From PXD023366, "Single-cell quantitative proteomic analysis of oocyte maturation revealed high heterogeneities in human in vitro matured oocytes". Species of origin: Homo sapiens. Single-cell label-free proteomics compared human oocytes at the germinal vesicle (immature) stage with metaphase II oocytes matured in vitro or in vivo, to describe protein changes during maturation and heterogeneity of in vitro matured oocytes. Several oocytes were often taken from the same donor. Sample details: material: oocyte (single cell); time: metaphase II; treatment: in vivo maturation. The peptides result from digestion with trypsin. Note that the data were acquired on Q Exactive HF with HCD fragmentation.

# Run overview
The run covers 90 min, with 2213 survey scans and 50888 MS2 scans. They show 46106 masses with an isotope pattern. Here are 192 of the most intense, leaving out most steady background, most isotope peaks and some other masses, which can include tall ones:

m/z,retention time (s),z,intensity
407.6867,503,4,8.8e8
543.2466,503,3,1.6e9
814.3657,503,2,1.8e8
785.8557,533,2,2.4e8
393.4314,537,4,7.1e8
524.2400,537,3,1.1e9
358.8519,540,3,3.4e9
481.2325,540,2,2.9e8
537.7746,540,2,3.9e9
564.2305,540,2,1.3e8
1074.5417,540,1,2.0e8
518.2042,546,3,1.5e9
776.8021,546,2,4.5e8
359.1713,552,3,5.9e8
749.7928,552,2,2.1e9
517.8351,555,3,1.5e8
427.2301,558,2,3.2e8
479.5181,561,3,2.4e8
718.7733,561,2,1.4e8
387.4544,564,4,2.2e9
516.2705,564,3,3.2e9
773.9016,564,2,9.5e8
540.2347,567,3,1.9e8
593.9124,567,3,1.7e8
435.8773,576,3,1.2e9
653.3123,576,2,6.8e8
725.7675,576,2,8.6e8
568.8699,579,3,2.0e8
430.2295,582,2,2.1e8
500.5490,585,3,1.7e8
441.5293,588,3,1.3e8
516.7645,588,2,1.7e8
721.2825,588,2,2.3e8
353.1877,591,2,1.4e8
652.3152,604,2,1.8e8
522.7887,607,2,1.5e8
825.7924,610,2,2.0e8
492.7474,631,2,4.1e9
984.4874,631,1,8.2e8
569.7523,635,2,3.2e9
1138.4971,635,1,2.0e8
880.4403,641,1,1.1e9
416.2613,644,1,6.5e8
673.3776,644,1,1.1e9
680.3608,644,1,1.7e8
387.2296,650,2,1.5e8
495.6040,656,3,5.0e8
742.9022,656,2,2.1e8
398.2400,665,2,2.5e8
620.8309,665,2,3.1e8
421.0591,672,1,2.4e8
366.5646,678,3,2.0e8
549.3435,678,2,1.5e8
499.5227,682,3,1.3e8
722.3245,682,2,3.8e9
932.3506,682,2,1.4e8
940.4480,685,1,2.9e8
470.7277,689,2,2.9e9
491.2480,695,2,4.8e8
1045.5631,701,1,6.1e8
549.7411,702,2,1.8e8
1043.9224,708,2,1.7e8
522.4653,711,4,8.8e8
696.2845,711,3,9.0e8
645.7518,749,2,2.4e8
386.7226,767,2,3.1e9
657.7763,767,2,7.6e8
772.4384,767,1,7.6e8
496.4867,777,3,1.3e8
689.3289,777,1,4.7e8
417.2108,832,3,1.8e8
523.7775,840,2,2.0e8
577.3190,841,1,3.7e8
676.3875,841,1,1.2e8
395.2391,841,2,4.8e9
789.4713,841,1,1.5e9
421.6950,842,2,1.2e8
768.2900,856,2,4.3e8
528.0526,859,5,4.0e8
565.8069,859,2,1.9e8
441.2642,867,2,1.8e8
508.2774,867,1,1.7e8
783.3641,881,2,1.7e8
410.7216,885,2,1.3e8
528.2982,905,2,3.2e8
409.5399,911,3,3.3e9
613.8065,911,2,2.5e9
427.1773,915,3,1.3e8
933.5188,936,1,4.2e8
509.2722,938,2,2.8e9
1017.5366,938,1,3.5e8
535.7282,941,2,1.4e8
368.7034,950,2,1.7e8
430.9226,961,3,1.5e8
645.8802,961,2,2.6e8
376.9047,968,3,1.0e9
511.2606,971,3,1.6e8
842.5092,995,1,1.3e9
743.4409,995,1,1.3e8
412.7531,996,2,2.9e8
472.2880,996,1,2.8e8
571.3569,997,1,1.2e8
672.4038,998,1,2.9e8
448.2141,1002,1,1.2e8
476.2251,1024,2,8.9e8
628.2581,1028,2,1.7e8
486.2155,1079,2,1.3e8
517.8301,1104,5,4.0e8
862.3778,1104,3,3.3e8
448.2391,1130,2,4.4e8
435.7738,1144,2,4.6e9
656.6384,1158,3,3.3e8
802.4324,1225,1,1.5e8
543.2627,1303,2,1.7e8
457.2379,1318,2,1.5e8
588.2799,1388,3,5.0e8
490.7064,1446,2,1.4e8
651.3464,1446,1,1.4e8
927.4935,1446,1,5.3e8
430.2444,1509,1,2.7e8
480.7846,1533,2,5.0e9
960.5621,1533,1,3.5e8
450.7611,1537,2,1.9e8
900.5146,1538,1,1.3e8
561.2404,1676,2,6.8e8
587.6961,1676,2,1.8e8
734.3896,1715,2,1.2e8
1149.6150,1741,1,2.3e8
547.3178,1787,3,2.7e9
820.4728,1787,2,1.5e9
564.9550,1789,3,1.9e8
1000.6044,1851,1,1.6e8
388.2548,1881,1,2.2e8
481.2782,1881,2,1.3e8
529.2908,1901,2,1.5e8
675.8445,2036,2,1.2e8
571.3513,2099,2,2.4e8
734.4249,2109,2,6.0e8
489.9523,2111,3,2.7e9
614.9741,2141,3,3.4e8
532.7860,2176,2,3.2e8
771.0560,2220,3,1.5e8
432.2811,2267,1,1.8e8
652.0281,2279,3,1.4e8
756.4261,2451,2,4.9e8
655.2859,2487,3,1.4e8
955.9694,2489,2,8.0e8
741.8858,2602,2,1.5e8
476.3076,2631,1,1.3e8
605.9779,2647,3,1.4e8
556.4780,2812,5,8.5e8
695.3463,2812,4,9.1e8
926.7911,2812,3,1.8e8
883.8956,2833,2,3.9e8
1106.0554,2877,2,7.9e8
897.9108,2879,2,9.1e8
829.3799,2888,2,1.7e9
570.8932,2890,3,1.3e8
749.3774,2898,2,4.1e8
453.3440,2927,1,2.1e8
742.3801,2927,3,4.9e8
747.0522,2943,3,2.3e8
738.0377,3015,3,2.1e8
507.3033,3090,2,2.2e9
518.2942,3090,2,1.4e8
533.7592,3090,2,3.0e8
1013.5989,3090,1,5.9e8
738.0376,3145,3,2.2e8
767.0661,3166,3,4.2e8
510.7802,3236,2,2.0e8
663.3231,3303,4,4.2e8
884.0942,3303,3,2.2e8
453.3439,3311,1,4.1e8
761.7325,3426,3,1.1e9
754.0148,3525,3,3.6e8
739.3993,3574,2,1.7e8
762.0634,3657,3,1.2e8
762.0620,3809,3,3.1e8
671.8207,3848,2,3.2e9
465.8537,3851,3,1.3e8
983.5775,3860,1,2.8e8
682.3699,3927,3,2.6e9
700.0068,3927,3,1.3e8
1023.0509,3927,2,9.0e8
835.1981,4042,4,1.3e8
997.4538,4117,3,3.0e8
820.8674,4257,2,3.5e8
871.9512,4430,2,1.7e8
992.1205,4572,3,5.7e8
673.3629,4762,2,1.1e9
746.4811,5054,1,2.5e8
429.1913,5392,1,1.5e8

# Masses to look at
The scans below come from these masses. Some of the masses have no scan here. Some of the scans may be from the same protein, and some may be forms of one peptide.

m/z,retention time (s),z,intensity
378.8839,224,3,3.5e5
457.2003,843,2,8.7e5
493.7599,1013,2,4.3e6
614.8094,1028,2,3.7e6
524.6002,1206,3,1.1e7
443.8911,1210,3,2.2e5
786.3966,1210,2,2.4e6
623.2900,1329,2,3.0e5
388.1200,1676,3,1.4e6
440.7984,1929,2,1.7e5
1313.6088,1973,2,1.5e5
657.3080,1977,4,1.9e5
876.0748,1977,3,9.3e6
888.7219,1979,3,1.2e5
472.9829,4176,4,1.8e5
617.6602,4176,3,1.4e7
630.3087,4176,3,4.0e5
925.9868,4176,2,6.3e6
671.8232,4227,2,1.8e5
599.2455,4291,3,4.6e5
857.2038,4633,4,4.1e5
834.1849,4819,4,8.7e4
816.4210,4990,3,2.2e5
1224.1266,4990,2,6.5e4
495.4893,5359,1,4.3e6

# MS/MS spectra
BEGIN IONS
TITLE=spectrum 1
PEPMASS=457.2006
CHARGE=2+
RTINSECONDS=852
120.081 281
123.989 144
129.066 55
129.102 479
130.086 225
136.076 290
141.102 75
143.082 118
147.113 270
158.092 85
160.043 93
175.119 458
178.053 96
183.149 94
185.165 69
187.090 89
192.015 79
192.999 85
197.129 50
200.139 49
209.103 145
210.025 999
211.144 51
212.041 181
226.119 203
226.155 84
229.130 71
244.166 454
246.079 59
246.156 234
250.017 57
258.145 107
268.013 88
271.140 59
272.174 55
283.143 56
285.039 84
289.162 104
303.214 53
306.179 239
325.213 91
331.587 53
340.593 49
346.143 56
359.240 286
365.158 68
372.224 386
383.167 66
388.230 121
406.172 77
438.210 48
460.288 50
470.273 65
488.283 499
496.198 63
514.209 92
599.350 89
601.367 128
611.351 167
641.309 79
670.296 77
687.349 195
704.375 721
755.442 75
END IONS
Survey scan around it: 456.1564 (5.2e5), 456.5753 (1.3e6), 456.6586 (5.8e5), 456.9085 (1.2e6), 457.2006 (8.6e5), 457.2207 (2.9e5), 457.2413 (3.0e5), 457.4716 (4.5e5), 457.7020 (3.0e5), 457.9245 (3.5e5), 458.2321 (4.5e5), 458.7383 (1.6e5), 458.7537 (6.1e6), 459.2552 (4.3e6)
Best hit: unassigned
Several fragments fit a peptide of similar m/z: AHSSMVGVNLPQK, 3+, precursor 456.58. Ions: y1 147.113, b2 209.103, y3 372.224, b4 383.167, b5 514.209, y5 599.350, b7 670.296, y7 755.442

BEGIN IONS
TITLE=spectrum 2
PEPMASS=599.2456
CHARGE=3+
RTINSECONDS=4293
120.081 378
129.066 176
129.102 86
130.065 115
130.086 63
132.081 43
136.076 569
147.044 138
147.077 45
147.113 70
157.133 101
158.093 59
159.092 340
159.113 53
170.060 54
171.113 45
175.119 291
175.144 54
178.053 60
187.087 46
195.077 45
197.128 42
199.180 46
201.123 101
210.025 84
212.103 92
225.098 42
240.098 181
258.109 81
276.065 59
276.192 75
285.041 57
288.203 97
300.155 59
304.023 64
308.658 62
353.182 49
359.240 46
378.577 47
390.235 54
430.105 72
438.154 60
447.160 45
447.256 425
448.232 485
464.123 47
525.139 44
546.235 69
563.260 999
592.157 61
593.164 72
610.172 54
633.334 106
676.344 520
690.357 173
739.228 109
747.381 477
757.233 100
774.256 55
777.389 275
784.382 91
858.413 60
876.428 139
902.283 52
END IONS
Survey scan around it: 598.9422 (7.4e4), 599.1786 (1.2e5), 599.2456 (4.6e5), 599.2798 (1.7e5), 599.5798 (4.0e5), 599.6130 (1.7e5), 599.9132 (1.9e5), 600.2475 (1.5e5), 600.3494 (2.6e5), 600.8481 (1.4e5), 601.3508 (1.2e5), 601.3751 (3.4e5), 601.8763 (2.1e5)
Best hit: EQLGEFYEALDC(cam)LR and an iron(III) ion in place of three protons (+52.911 Da), position not fixed by the fragments, probability 90%
Fragment matches:
y4: 563.260
imm. Y: 136.076
y5: 676.344
y3: 448.232
y6: 747.381
imm. F: 120.081
y1: 175.119
b2-H2O: 240.098
y7: 876.428
b6-H2O: 739.228
b6: 757.233
y2: 288.203
b2: 258.109
y4-NH3: 546.235
b5-H2O: 592.157
y7-H2O: 858.413
internal DC(cam): 276.065
internal ALD: 300.155
y1-NH3: 158.093
b5: 610.172
b7-H2O: 902.283
b3-H2O: 353.182
internal LG: 171.113

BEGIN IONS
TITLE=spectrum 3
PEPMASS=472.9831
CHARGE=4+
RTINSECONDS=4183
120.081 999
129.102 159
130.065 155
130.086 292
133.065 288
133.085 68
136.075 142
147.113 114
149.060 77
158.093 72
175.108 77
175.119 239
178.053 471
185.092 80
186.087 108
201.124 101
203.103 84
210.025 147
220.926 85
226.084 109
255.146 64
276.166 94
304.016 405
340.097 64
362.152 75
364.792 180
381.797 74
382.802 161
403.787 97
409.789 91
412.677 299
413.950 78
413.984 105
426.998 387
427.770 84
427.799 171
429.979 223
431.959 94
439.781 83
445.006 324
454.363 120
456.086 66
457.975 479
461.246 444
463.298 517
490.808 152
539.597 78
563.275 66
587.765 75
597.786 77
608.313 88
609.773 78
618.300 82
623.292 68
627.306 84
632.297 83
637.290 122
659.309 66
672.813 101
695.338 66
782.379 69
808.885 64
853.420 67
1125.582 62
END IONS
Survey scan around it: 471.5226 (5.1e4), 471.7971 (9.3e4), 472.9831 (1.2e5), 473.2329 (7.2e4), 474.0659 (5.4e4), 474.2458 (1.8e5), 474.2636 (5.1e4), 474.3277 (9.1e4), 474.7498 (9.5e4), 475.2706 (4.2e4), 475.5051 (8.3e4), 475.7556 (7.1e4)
Best hit: TTANLAVDVIASSFGQTR, carrying a calcium ion in place of two protons (+37.947 Da) at an undetermined site, probability 90%
Fragment matches:
imm. F: 120.081
y4: 461.246
y1: 175.119
y2: 276.166
y5: 608.313
b2: 203.103
b2-H2O: 185.092
y11++: 609.773
a2: 175.108
y1-NH3: 158.093
y7: 782.379
y8: 853.420
y12++: 659.309

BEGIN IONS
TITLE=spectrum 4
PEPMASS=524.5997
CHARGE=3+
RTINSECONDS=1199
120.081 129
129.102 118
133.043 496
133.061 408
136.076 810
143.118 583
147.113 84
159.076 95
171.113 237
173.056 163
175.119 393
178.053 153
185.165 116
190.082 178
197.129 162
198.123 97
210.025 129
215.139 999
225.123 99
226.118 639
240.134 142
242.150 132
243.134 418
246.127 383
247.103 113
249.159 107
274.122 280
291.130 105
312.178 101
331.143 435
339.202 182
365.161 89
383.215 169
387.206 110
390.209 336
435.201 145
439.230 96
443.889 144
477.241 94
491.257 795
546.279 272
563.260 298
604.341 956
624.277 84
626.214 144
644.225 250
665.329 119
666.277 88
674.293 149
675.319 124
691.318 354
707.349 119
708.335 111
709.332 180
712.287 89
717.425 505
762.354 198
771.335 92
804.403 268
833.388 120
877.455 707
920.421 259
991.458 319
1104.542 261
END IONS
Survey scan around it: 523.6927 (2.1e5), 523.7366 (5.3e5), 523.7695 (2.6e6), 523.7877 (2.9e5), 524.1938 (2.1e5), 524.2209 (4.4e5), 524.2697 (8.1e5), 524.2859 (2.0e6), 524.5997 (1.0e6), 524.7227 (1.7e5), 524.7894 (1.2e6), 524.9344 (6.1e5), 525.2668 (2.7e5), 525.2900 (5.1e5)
Best hit: LEPQIASASEYAHR, probability 99%
Fragment matches:
a2: 215.139
imm. Y: 136.076
b2: 243.134
y1: 175.119
y9: 991.458
y4: 546.279
y10: 1104.542
y8: 920.421
y6: 762.354
internal PQI: 339.202
y3: 383.215
y12+++: 443.889
y5: 675.319
y7: 833.388
y12++: 665.329
y2: 312.178
b2-H2O: 225.123

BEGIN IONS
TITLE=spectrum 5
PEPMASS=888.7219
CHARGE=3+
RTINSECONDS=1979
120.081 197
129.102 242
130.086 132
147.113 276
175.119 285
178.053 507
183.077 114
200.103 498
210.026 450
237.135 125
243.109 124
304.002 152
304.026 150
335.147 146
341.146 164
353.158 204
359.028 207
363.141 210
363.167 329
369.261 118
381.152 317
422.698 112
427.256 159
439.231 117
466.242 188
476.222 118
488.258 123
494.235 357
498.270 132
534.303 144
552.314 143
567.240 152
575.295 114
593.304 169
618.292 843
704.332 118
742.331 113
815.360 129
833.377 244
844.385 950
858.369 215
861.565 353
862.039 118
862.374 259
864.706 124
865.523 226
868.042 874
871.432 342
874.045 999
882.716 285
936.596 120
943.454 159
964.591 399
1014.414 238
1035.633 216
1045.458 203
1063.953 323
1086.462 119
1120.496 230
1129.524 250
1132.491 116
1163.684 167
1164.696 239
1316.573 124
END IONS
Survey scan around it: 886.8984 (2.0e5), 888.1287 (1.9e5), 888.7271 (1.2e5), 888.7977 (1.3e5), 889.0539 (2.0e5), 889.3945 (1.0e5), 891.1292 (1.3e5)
Best hit: EGGHIVYDQLPTPSSPDESENQAR and a calcium ion in place of two protons (+37.947 Da), position not fixed by the fragments, probability 40%
Fragment matches:
b5: 494.235
b4: 381.152
prec-H2O+++: 882.716
y1: 175.119
y7: 833.377
b4-H2O: 363.141
a4: 353.158
y9: 1045.458
a5: 466.242
b6: 593.304
b10-NH3++: 567.240
y7-H2O: 815.360
y12: 1316.573
y4: 488.258
y6: 704.332
b5-H2O: 476.222
y10: 1132.491
b6-H2O: 575.295

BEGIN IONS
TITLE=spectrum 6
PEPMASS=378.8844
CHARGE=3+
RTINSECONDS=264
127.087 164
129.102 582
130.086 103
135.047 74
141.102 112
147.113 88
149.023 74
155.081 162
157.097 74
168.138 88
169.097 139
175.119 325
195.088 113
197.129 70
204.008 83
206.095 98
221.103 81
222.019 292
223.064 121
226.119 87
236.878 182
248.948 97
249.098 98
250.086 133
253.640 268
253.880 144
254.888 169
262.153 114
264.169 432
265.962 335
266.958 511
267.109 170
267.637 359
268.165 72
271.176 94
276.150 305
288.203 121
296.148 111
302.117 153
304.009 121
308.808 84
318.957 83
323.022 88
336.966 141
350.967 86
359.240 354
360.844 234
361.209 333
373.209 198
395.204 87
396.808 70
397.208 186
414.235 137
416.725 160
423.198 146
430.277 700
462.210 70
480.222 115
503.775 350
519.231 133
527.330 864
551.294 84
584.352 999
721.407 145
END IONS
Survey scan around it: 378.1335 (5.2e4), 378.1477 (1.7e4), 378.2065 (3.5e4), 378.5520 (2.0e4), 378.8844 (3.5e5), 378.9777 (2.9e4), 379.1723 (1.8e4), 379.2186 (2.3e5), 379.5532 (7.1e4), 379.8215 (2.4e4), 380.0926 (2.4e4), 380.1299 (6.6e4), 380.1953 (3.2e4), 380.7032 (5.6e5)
Best hit: KGVEHGPAAIR, probability 99%
Fragment matches:
y6: 584.352
y5: 527.330
y4: 430.277
internal GV-CO: 129.102
y5++: 264.169
b5-NH3++: 267.637
y3: 359.240
y10++: 503.775
y7++: 361.209
y1: 175.119
b5++: 276.150
prec-NH3+++: 373.209
b4-NH3: 397.208
internal EH: 267.109
internal GP-CO: 127.087
internal GP: 155.081
y8-H2O++: 416.725
internal GVEH: 423.198
y7: 721.407
b2-NH3: 169.097
b4: 414.235
y2: 288.203
internal HG: 195.088
b6-NH3++: 296.148
internal EH-H2O: 249.098
y2-NH3: 271.176
internal GPA: 226.119
b5: 551.294
internal GV: 157.097
b3-NH3: 268.165

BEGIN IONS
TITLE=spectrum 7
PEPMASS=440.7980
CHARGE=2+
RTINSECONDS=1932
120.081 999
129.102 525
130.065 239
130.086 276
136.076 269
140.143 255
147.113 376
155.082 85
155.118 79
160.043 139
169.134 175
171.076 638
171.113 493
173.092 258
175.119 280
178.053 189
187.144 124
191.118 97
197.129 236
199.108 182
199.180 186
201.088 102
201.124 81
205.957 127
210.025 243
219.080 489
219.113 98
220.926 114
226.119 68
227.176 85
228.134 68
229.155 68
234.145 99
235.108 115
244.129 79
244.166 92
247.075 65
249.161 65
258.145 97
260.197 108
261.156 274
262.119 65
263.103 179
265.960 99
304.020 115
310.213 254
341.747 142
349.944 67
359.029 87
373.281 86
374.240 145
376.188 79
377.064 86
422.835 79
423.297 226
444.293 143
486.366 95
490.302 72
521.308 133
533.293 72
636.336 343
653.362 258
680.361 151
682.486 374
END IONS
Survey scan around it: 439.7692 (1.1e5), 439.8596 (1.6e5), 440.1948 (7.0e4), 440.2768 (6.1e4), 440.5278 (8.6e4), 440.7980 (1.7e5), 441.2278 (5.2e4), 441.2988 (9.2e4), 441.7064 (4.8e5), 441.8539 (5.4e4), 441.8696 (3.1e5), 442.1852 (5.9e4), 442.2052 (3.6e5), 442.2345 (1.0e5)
Best hit: PTPVILLK, probability 98%
Fragment matches:
y1-H2O: 129.102
a2: 171.113
y1: 147.113
y6: 682.486
y1-NH3: 130.086
b2: 199.108
y6++: 341.747
y2: 260.197
y4: 486.366
y3: 373.281
b5-H2O: 490.302

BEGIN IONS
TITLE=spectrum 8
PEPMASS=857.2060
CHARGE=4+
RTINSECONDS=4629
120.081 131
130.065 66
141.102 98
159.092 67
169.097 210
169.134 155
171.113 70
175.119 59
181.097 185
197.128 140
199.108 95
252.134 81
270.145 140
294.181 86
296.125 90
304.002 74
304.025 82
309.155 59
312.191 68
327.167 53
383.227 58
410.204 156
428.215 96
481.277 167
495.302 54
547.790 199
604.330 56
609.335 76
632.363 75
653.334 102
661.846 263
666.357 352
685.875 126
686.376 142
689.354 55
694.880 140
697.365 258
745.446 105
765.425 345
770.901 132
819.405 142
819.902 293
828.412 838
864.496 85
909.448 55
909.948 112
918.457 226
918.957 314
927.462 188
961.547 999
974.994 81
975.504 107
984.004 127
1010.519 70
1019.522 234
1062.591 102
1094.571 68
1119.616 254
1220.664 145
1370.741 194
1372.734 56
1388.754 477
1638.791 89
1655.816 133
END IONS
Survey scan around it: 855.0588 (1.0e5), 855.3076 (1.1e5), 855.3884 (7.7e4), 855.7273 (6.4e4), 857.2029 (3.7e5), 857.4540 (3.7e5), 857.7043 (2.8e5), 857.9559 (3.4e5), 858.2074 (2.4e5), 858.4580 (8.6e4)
Best hit: QRPIHLSFDIDAFDPTLAPATGTPVVGGLTYR, probability 99%
Fragment matches:
y9: 961.547
b14++: 828.412
y14: 1388.754
y6: 666.357
y7: 765.425
b16-NH3++: 918.957
b14-NH3++: 819.902
b11++: 661.846
b12++: 697.365
y11: 1119.616
b18++: 1019.522
b16-H2O++: 918.457
internal AP: 169.097
b9++: 547.790
y14-H2O: 1370.741
b16++: 927.462
internal PT-H2O: 181.097
y9++: 481.277
internal PV-CO: 169.134
y12: 1220.664
b14-H2O++: 819.405
y14-H2O++ M+1: 686.376
internal PAT: 270.145
internal PV: 197.128
y14++: 694.880
b14: 1655.816
b13++: 770.901
imm. F: 120.081
b17++: 984.004
y14-H2O++: 685.875
b17-H2O++ M+1: 975.504
b6: 745.446
y10: 1062.591
b11-NH3++: 653.334
internal AP-CO: 141.102
internal PATGT: 428.215
internal PT: 199.108
b14-NH3: 1638.791
internal PTL-H2O: 294.181
y8: 864.496
internal PAT-H2O: 252.134
b17-H2O++: 974.994
y5: 609.335
b5: 632.363
b18-H2O++: 1010.519
internal GL: 171.113
b9: 1094.571
internal PTL: 312.191
y1: 175.119
internal PTLA: 383.227
b10++: 604.330
b4: 495.302
internal PATG: 327.167

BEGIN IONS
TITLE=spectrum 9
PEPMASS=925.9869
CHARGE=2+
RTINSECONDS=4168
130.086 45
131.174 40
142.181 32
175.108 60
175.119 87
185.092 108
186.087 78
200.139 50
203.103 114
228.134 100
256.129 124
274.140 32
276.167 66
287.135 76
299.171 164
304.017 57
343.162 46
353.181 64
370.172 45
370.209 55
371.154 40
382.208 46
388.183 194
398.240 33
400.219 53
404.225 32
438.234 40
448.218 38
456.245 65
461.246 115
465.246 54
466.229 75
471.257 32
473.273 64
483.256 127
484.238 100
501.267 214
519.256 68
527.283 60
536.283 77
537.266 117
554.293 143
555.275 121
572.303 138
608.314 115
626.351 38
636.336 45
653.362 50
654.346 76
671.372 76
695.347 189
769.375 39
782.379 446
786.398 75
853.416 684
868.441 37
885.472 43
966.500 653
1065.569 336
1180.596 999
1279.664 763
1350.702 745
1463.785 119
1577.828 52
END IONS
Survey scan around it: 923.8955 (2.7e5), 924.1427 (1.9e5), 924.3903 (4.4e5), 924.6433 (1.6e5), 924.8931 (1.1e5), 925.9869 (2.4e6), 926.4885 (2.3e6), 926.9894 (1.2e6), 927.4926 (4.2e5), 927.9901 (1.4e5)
Against scan 3, the neutral mass is about 37.94 Da lighter. The peaks in common include that scan's b2, y1, y2, y4, y5, y7 and y8.
Best hit: TTANLAVDVIASSFGQTR, probability 99%
Fragment matches:
y11: 1180.596
y12: 1279.664
y13: 1350.702
y8: 853.416
y9: 966.500
y7: 782.379
y10: 1065.569
b5: 501.267
b4: 388.183
y6: 695.347
internal ANL: 299.171
b6-H2O: 554.293
b6: 572.303
b5-H2O: 483.256
b3-H2O: 256.129
b6-NH3: 555.275
y14: 1463.785
y5: 608.314
y4: 461.246
b2: 203.103
b2-H2O: 185.092
b5-NH3: 484.238
internal NL: 228.134
y1: 175.119
internal AN: 186.087
internal TAN: 287.135
b7-NH3: 654.346
b7: 671.372
b8: 786.398
y2: 276.167
a5: 473.273
a2: 175.108
internal ANLA: 370.209
internal TANL: 400.219
y15: 1577.828
internal NL-CO: 200.139
b7-H2O: 653.362
b4-H2O: 370.172
b9: 885.472
b4-NH3: 371.154
b8-NH3: 769.375
b9-NH3: 868.441
internal NLAV: 398.240
b3: 274.140
y3: 404.225

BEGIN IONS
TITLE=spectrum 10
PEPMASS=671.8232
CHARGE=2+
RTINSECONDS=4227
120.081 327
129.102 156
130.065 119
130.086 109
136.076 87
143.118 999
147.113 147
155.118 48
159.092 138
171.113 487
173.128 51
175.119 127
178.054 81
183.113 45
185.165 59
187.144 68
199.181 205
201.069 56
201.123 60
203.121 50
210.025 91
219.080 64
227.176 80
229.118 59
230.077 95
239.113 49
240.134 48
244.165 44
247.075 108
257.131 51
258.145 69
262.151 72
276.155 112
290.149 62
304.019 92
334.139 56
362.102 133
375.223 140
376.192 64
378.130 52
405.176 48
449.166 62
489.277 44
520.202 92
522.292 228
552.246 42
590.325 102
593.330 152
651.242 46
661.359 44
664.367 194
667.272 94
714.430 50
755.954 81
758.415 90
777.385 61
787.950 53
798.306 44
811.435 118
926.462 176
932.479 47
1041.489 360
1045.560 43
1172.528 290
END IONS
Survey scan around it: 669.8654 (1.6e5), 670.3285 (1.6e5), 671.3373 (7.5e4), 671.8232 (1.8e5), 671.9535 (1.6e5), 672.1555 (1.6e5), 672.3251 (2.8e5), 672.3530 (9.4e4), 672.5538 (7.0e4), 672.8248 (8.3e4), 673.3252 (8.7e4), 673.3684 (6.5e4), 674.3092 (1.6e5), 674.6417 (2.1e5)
Best hit: AVMDDFAAFVEK, probability 99%
Fragment matches:
a2: 143.118
b2: 171.113
y9: 1041.489
imm. F: 120.081
y10: 1172.528
y4: 522.292
y6: 664.367
y8: 926.462
y1-H2O: 129.102
y5: 593.330
y1: 147.113
y3: 375.223
internal MDD: 362.102
y7: 811.435
y2: 276.155
y1-NH3: 130.086
internal MD: 247.075
y2-H2O: 258.145
internal MD-CO: 219.080
internal DDFA: 449.166
internal FAA: 290.149
internal VE-CO: 201.123
internal VE: 229.118
internal DFA: 334.139
internal DDF: 378.130
internal DFAA: 405.176

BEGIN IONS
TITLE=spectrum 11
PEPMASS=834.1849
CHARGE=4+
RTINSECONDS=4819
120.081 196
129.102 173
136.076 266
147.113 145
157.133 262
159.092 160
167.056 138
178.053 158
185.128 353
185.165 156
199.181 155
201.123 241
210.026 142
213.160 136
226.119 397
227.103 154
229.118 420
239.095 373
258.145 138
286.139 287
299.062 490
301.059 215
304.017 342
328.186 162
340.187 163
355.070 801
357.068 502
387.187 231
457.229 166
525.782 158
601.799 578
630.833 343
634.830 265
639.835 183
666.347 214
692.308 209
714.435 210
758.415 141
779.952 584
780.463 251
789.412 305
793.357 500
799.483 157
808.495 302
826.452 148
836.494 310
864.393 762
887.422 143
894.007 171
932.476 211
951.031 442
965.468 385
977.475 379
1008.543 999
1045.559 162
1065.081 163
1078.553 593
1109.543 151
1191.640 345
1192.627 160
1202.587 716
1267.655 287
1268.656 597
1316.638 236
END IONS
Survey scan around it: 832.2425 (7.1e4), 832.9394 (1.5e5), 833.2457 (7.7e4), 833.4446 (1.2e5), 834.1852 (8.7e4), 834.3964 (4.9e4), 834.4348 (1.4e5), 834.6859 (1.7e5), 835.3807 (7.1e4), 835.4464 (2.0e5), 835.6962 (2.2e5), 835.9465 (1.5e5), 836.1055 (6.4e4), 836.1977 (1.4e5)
Best hit: IAEEIHNTGLLSALDLVEVNPQLATSEEEAK, probability 90%
Fragment matches:
y8: 864.393
y11: 1202.587
b10: 1078.553
y11++: 601.799
y7: 793.357
b9: 965.468
y9: 977.475
b2: 185.128
b11: 1191.640
b12-H2O++: 630.833
b15++: 789.412
a2: 157.133
y2-NH3: 201.123
y12: 1316.638
internal SALD: 387.187
b13-H2O++: 666.347
y6: 692.308
b12++: 639.835
y1-H2O: 129.102
internal DLVE: 457.229
internal DLV: 328.186
y1: 147.113

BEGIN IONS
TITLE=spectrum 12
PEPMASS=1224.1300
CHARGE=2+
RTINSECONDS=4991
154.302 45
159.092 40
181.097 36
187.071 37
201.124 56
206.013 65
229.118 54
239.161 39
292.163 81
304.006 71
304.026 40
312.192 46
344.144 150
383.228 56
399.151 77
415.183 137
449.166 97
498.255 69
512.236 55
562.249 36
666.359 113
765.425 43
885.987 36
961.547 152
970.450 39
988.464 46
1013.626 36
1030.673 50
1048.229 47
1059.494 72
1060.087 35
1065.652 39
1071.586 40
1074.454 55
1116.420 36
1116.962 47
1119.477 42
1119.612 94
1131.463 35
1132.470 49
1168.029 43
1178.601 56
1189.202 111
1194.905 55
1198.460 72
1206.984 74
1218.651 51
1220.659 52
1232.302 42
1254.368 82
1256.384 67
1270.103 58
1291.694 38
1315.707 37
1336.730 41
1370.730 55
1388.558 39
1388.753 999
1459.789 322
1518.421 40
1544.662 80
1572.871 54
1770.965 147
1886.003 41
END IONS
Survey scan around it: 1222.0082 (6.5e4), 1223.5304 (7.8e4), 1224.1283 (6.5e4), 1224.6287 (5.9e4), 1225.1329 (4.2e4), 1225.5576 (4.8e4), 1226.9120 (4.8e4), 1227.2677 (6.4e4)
Against scan 8, this peptide measures about 978.55 Da lighter. Recurring here: scan 8's y6, y7, y9, y11, y12 and y14.
Best hit: DIDAFDPTLAPATGTPVVGGLTYR, probability 99%
Fragment matches:
y14: 1388.753
y15: 1459.789
y9: 961.547
b3: 344.144
y18: 1770.965
b4: 415.183
y6: 666.359
internal DAFD: 449.166
y11: 1119.612
b10: 1059.494
internal PTLA: 383.228
a2: 201.124
y14-H2O: 1370.730
y16: 1572.871
b2: 229.118
y12: 1220.659
b9: 988.464
internal PTL: 312.192
y7: 765.425
y19: 1886.003
b9-H2O: 970.450
y13: 1291.694
internal DA: 187.071
b5: 562.249
y18++: 885.987

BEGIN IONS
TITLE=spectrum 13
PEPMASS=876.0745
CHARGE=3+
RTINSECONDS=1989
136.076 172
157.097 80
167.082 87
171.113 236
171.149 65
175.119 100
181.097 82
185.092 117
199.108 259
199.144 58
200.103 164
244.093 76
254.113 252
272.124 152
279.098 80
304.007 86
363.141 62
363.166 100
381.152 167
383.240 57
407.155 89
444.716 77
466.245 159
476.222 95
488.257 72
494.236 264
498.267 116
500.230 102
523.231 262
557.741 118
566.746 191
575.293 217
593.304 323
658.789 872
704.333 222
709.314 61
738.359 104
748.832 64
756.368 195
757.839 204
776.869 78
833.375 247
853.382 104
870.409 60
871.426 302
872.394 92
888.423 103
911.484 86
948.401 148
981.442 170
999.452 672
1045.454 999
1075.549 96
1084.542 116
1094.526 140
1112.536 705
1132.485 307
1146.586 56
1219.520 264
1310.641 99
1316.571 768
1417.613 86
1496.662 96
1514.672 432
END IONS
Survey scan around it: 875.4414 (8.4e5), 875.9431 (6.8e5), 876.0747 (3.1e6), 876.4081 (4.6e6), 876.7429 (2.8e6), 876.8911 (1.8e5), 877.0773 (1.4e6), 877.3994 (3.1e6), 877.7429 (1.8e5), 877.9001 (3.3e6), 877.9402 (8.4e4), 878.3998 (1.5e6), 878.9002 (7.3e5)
Best hit: EGGHIVYDQLPTPSSPDESENQAR, probability 99%
Fragment matches:
y9: 1045.454
y12++: 658.789
y12: 1316.571
b10: 1112.536
b9: 999.452
y14: 1514.672
b6: 593.304
y10: 1132.485
b5: 494.236
y11: 1219.520
y9++: 523.231
internal PT: 199.108
internal PSS-H2O: 254.113
y7: 833.375
internal PT-CO: 171.113
y6: 704.333
b6-H2O: 575.293
y14++: 757.839
b7: 756.368
y10++: 566.746
imm. Y: 136.076
b9-H2O: 981.442
b4: 381.152
internal QA: 200.103
internal PSS: 272.124
y8: 948.401
b10-H2O: 1094.526
y10-H2O++: 557.741
internal PS: 185.092
a10: 1084.542
b8-H2O: 853.382
b7-H2O: 738.359
b17-H2O++: 888.423
b9++: 500.230
y1: 175.119
b12: 1310.641
y14-H2O: 1496.662
b5-H2O: 476.222
internal YDQ: 407.155
internal PS-H2O: 167.082
y13: 1417.613
internal PT-H2O: 181.097
internal YD: 279.098
internal PS-CO: 157.097
b3: 244.093
y4: 488.257
y14-H2O++: 748.832
b4-H2O: 363.141
y13++: 709.314

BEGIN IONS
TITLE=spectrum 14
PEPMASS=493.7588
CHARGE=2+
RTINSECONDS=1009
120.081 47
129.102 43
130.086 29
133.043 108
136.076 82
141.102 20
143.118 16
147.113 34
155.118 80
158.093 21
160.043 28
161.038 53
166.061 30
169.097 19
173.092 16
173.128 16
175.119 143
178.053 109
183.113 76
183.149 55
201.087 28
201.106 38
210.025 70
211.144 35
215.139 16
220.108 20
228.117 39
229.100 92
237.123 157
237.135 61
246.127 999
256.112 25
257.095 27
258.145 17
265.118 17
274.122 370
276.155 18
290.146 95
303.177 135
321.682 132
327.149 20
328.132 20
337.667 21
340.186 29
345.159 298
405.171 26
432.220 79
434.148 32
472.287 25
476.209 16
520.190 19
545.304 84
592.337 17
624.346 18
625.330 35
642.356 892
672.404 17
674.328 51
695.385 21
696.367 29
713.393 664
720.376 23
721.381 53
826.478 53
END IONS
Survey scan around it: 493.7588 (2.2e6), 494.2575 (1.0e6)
Best hit: C(cam)LAPLEGAR, probability 99%
Fragment matches:
a2: 246.127
y6: 642.356
y7: 713.393
b2: 274.122
b3: 345.159
y1: 175.119
y3: 303.177
y6++: 321.682
a1: 133.043
y5: 545.304
y4: 432.220
internal PL-CO: 183.149
y8: 826.478
internal PL: 211.144
y6-NH3: 625.330
internal PLE: 340.186
y7-NH3: 696.367
b2-H2O: 256.112
y1-NH3: 158.093
y7-H2O: 695.385
internal AP-CO: 141.102
b3-H2O: 327.149
internal AP: 169.097
y6-H2O: 624.346

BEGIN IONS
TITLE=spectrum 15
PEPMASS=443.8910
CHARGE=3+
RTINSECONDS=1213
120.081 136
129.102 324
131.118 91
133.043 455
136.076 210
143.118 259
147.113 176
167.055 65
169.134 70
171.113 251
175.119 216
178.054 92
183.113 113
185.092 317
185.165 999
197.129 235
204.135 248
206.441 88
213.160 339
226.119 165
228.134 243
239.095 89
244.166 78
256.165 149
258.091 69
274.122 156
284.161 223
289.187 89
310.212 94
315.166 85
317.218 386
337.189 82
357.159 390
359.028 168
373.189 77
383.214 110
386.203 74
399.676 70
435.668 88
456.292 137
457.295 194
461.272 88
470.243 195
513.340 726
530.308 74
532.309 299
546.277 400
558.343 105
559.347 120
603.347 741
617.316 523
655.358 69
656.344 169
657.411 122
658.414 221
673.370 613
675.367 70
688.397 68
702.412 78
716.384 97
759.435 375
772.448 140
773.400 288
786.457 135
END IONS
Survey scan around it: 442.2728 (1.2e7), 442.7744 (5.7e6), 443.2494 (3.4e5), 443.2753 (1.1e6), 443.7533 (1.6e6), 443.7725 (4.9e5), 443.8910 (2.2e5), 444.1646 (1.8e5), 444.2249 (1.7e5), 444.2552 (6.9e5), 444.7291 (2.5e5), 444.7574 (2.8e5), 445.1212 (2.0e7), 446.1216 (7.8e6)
Best hit: no peptide assigned

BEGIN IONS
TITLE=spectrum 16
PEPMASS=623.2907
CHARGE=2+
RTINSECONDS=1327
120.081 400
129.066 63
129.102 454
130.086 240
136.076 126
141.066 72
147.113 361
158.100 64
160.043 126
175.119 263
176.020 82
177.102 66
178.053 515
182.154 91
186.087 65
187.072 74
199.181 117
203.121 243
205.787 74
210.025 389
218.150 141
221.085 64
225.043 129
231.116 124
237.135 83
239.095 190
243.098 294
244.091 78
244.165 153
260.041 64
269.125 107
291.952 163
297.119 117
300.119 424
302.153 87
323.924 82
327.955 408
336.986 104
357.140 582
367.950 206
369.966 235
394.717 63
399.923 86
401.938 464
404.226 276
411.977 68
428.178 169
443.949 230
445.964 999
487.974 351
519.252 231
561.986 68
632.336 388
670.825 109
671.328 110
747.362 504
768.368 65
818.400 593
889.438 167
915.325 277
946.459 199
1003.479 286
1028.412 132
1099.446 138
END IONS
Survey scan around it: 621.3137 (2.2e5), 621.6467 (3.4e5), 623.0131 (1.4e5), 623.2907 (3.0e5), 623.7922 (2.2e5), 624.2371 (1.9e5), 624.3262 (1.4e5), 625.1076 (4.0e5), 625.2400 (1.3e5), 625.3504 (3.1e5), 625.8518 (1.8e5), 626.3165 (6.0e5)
Best hit: (ac)-AEGGAADLDTQR, probability 99%
Fragment matches:
y7: 818.400
b4: 357.140
y6: 747.362
b3: 300.119
y5: 632.336
b2: 243.098
y10: 1003.479
y3: 404.226
y1: 175.119
y4: 519.252
y9: 946.459
b5: 428.178
y8: 889.438
internal EGG: 244.091
internal GGA: 186.087

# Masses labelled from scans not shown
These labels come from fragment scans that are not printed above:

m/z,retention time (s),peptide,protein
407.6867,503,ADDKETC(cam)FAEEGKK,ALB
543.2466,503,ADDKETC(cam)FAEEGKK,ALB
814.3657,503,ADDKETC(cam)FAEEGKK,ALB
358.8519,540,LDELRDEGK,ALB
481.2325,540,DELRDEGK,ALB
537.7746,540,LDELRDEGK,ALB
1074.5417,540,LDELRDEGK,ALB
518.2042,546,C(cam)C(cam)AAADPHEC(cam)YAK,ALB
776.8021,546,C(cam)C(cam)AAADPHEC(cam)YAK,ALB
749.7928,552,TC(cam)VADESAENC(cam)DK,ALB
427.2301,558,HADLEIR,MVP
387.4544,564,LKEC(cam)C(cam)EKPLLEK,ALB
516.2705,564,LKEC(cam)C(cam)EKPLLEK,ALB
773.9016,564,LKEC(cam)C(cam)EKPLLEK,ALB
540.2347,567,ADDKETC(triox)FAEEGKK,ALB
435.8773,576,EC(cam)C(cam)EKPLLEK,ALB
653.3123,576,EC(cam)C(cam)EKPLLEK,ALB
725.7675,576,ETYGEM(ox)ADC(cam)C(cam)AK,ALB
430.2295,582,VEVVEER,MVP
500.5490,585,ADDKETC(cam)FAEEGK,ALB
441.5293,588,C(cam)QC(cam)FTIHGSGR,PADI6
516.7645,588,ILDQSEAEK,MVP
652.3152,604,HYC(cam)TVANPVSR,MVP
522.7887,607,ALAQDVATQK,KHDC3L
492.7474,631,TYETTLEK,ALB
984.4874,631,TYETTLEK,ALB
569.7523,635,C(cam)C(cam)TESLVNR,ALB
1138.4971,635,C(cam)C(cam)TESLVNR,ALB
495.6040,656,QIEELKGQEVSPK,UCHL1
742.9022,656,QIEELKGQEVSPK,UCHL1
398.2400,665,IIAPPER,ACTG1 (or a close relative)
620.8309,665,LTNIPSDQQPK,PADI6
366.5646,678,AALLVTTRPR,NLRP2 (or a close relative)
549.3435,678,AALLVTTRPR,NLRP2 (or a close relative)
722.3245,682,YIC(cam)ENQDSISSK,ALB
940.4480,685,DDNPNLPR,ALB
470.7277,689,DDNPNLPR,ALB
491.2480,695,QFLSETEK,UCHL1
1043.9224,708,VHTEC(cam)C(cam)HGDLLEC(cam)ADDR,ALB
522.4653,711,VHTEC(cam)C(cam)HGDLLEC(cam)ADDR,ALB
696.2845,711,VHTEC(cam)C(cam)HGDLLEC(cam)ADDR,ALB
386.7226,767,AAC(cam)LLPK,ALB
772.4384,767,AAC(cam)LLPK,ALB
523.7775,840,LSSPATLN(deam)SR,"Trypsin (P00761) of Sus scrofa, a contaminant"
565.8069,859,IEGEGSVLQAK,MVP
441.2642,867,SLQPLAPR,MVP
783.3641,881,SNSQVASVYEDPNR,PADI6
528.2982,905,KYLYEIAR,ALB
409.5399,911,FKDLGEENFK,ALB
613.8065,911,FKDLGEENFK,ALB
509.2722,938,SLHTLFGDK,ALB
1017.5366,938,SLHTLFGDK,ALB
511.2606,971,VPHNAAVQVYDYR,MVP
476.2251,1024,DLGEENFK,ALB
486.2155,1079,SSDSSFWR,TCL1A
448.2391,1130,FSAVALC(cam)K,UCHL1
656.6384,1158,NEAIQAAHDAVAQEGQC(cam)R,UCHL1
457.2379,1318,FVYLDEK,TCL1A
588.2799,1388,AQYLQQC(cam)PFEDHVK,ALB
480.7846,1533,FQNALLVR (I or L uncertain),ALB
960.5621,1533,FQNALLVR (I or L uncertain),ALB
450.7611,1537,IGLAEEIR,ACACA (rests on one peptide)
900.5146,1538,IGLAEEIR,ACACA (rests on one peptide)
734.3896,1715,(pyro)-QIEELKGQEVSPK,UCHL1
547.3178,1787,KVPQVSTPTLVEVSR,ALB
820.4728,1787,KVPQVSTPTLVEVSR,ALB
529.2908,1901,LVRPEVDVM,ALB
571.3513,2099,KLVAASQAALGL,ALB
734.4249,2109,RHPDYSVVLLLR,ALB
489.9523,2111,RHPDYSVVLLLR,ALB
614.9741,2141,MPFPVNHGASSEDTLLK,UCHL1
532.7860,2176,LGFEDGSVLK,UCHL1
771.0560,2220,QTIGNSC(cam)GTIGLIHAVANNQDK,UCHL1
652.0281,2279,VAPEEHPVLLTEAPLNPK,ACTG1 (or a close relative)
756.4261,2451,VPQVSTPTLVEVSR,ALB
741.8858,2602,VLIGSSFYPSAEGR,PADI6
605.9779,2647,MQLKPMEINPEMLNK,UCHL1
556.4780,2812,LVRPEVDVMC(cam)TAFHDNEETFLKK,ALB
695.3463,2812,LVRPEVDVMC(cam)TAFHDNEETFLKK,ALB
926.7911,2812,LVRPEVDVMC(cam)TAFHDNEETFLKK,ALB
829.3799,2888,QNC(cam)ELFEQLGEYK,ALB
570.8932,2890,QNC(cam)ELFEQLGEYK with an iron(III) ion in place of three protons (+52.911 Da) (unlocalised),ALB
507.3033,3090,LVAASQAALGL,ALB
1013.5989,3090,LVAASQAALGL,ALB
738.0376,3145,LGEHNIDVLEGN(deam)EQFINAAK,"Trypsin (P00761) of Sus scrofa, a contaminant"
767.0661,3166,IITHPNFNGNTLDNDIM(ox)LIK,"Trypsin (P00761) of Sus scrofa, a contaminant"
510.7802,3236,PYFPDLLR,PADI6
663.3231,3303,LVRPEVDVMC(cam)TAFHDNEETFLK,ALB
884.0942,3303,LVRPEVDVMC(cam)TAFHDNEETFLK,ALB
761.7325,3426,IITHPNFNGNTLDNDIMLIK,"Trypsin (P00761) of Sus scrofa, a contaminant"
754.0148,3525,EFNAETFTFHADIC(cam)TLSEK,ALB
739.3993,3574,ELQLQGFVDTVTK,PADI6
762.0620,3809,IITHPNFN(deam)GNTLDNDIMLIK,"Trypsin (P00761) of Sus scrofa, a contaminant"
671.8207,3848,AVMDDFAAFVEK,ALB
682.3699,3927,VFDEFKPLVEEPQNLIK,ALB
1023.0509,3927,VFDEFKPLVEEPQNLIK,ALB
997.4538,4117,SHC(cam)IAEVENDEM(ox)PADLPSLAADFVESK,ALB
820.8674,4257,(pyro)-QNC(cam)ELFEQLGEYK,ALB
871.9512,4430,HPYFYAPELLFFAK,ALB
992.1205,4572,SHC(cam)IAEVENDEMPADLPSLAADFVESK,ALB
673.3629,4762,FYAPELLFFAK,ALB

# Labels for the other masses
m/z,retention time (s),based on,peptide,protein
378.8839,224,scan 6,KGVEHGPAAIR,ARG2
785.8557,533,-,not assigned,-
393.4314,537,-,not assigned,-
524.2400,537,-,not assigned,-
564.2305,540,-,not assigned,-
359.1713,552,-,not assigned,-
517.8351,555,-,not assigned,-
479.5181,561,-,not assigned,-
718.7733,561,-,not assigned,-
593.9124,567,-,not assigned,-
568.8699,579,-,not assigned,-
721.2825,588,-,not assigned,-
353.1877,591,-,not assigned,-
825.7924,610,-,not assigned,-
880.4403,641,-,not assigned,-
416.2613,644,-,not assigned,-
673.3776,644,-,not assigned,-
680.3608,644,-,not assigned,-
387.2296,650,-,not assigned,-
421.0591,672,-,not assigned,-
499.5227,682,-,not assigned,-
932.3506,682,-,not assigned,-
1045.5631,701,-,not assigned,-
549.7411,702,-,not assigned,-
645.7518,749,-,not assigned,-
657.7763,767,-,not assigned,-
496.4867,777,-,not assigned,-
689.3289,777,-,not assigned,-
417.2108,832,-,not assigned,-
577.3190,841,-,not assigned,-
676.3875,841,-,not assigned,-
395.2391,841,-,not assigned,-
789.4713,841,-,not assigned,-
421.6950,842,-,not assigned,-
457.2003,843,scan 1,not assigned,-
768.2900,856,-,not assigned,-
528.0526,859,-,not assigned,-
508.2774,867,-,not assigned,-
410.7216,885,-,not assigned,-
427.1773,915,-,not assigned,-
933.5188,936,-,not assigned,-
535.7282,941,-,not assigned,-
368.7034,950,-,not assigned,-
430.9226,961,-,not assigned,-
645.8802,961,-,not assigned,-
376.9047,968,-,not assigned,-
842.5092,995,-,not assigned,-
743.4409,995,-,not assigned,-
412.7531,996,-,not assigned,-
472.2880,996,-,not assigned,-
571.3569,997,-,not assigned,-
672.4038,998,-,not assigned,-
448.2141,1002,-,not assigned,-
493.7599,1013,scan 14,C(cam)LAPLEGAR,A1BG
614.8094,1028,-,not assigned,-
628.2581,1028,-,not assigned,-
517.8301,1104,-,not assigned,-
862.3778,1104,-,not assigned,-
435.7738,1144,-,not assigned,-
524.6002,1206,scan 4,LEPQIASASEYAHR,PLIN3
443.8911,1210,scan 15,not assigned,-
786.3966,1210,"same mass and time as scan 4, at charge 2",LEPQIASASEYAHR,PLIN3
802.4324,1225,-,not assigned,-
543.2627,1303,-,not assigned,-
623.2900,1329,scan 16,(ac)-AEGGAADLDTQR,USP15
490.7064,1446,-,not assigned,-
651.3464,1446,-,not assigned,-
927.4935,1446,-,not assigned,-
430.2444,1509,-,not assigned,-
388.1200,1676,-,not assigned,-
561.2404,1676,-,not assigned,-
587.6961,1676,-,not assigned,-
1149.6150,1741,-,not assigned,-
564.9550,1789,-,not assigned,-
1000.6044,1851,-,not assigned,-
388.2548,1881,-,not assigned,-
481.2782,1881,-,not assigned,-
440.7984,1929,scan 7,PTPVILLK,CCT7
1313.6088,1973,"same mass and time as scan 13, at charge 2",EGGHIVYDQLPTPSSPDESENQAR,ARG2
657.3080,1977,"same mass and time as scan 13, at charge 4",EGGHIVYDQLPTPSSPDESENQAR,ARG2
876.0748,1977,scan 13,EGGHIVYDQLPTPSSPDESENQAR,ARG2
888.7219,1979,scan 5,EGGHIVYDQLPTPSSPDESENQAR with a calcium ion in place of two protons (+37.947 Da); the site is not settled (only a guess),"ARG2, if the peptide is right"
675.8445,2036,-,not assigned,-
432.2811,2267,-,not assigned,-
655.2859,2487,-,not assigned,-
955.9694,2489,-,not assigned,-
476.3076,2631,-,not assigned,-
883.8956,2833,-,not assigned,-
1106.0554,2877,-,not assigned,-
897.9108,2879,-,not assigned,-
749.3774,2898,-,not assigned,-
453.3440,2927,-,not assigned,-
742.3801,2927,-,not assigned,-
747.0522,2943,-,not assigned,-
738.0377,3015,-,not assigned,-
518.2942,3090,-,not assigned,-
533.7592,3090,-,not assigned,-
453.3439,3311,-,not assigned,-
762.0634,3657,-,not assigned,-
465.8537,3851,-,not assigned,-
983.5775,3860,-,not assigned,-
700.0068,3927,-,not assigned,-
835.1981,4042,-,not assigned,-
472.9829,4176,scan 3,"TTANLAVDVIASSFGQTR plus a calcium ion in place of two protons (+37.947 Da), site not determined",ARG2
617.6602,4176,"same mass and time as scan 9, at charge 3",TTANLAVDVIASSFGQTR,ARG2
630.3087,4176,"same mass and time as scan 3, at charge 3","TTANLAVDVIASSFGQTR, carrying a calcium ion in place of two protons (+37.947 Da) at an undetermined site",ARG2
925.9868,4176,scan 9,TTANLAVDVIASSFGQTR,ARG2
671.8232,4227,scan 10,AVMDDFAAFVEK,ALB
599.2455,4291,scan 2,EQLGEFYEALDC(cam)LR with an iron(III) ion in place of three protons (+52.911 Da); the site is not settled,ORM1
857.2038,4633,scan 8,QRPIHLSFDIDAFDPTLAPATGTPVVGGLTYR,ARG2
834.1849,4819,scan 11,IAEEIHNTGLLSALDLVEVNPQLATSEEEAK,ARG2
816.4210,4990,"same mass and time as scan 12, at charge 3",DIDAFDPTLAPATGTPVVGGLTYR,ARG2
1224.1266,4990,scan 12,DIDAFDPTLAPATGTPVVGGLTYR,ARG2
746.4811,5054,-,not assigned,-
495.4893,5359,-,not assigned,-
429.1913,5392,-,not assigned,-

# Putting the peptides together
- Scans 3, 6, 8, 9, 11, 12 and 13: 6 peptides of Arginase-2, mitochondrial (ARG2, P78540). These scans cover residues 40-50, 243-274 and 279-351 of its 354 residues. Scan 5 may belong here too.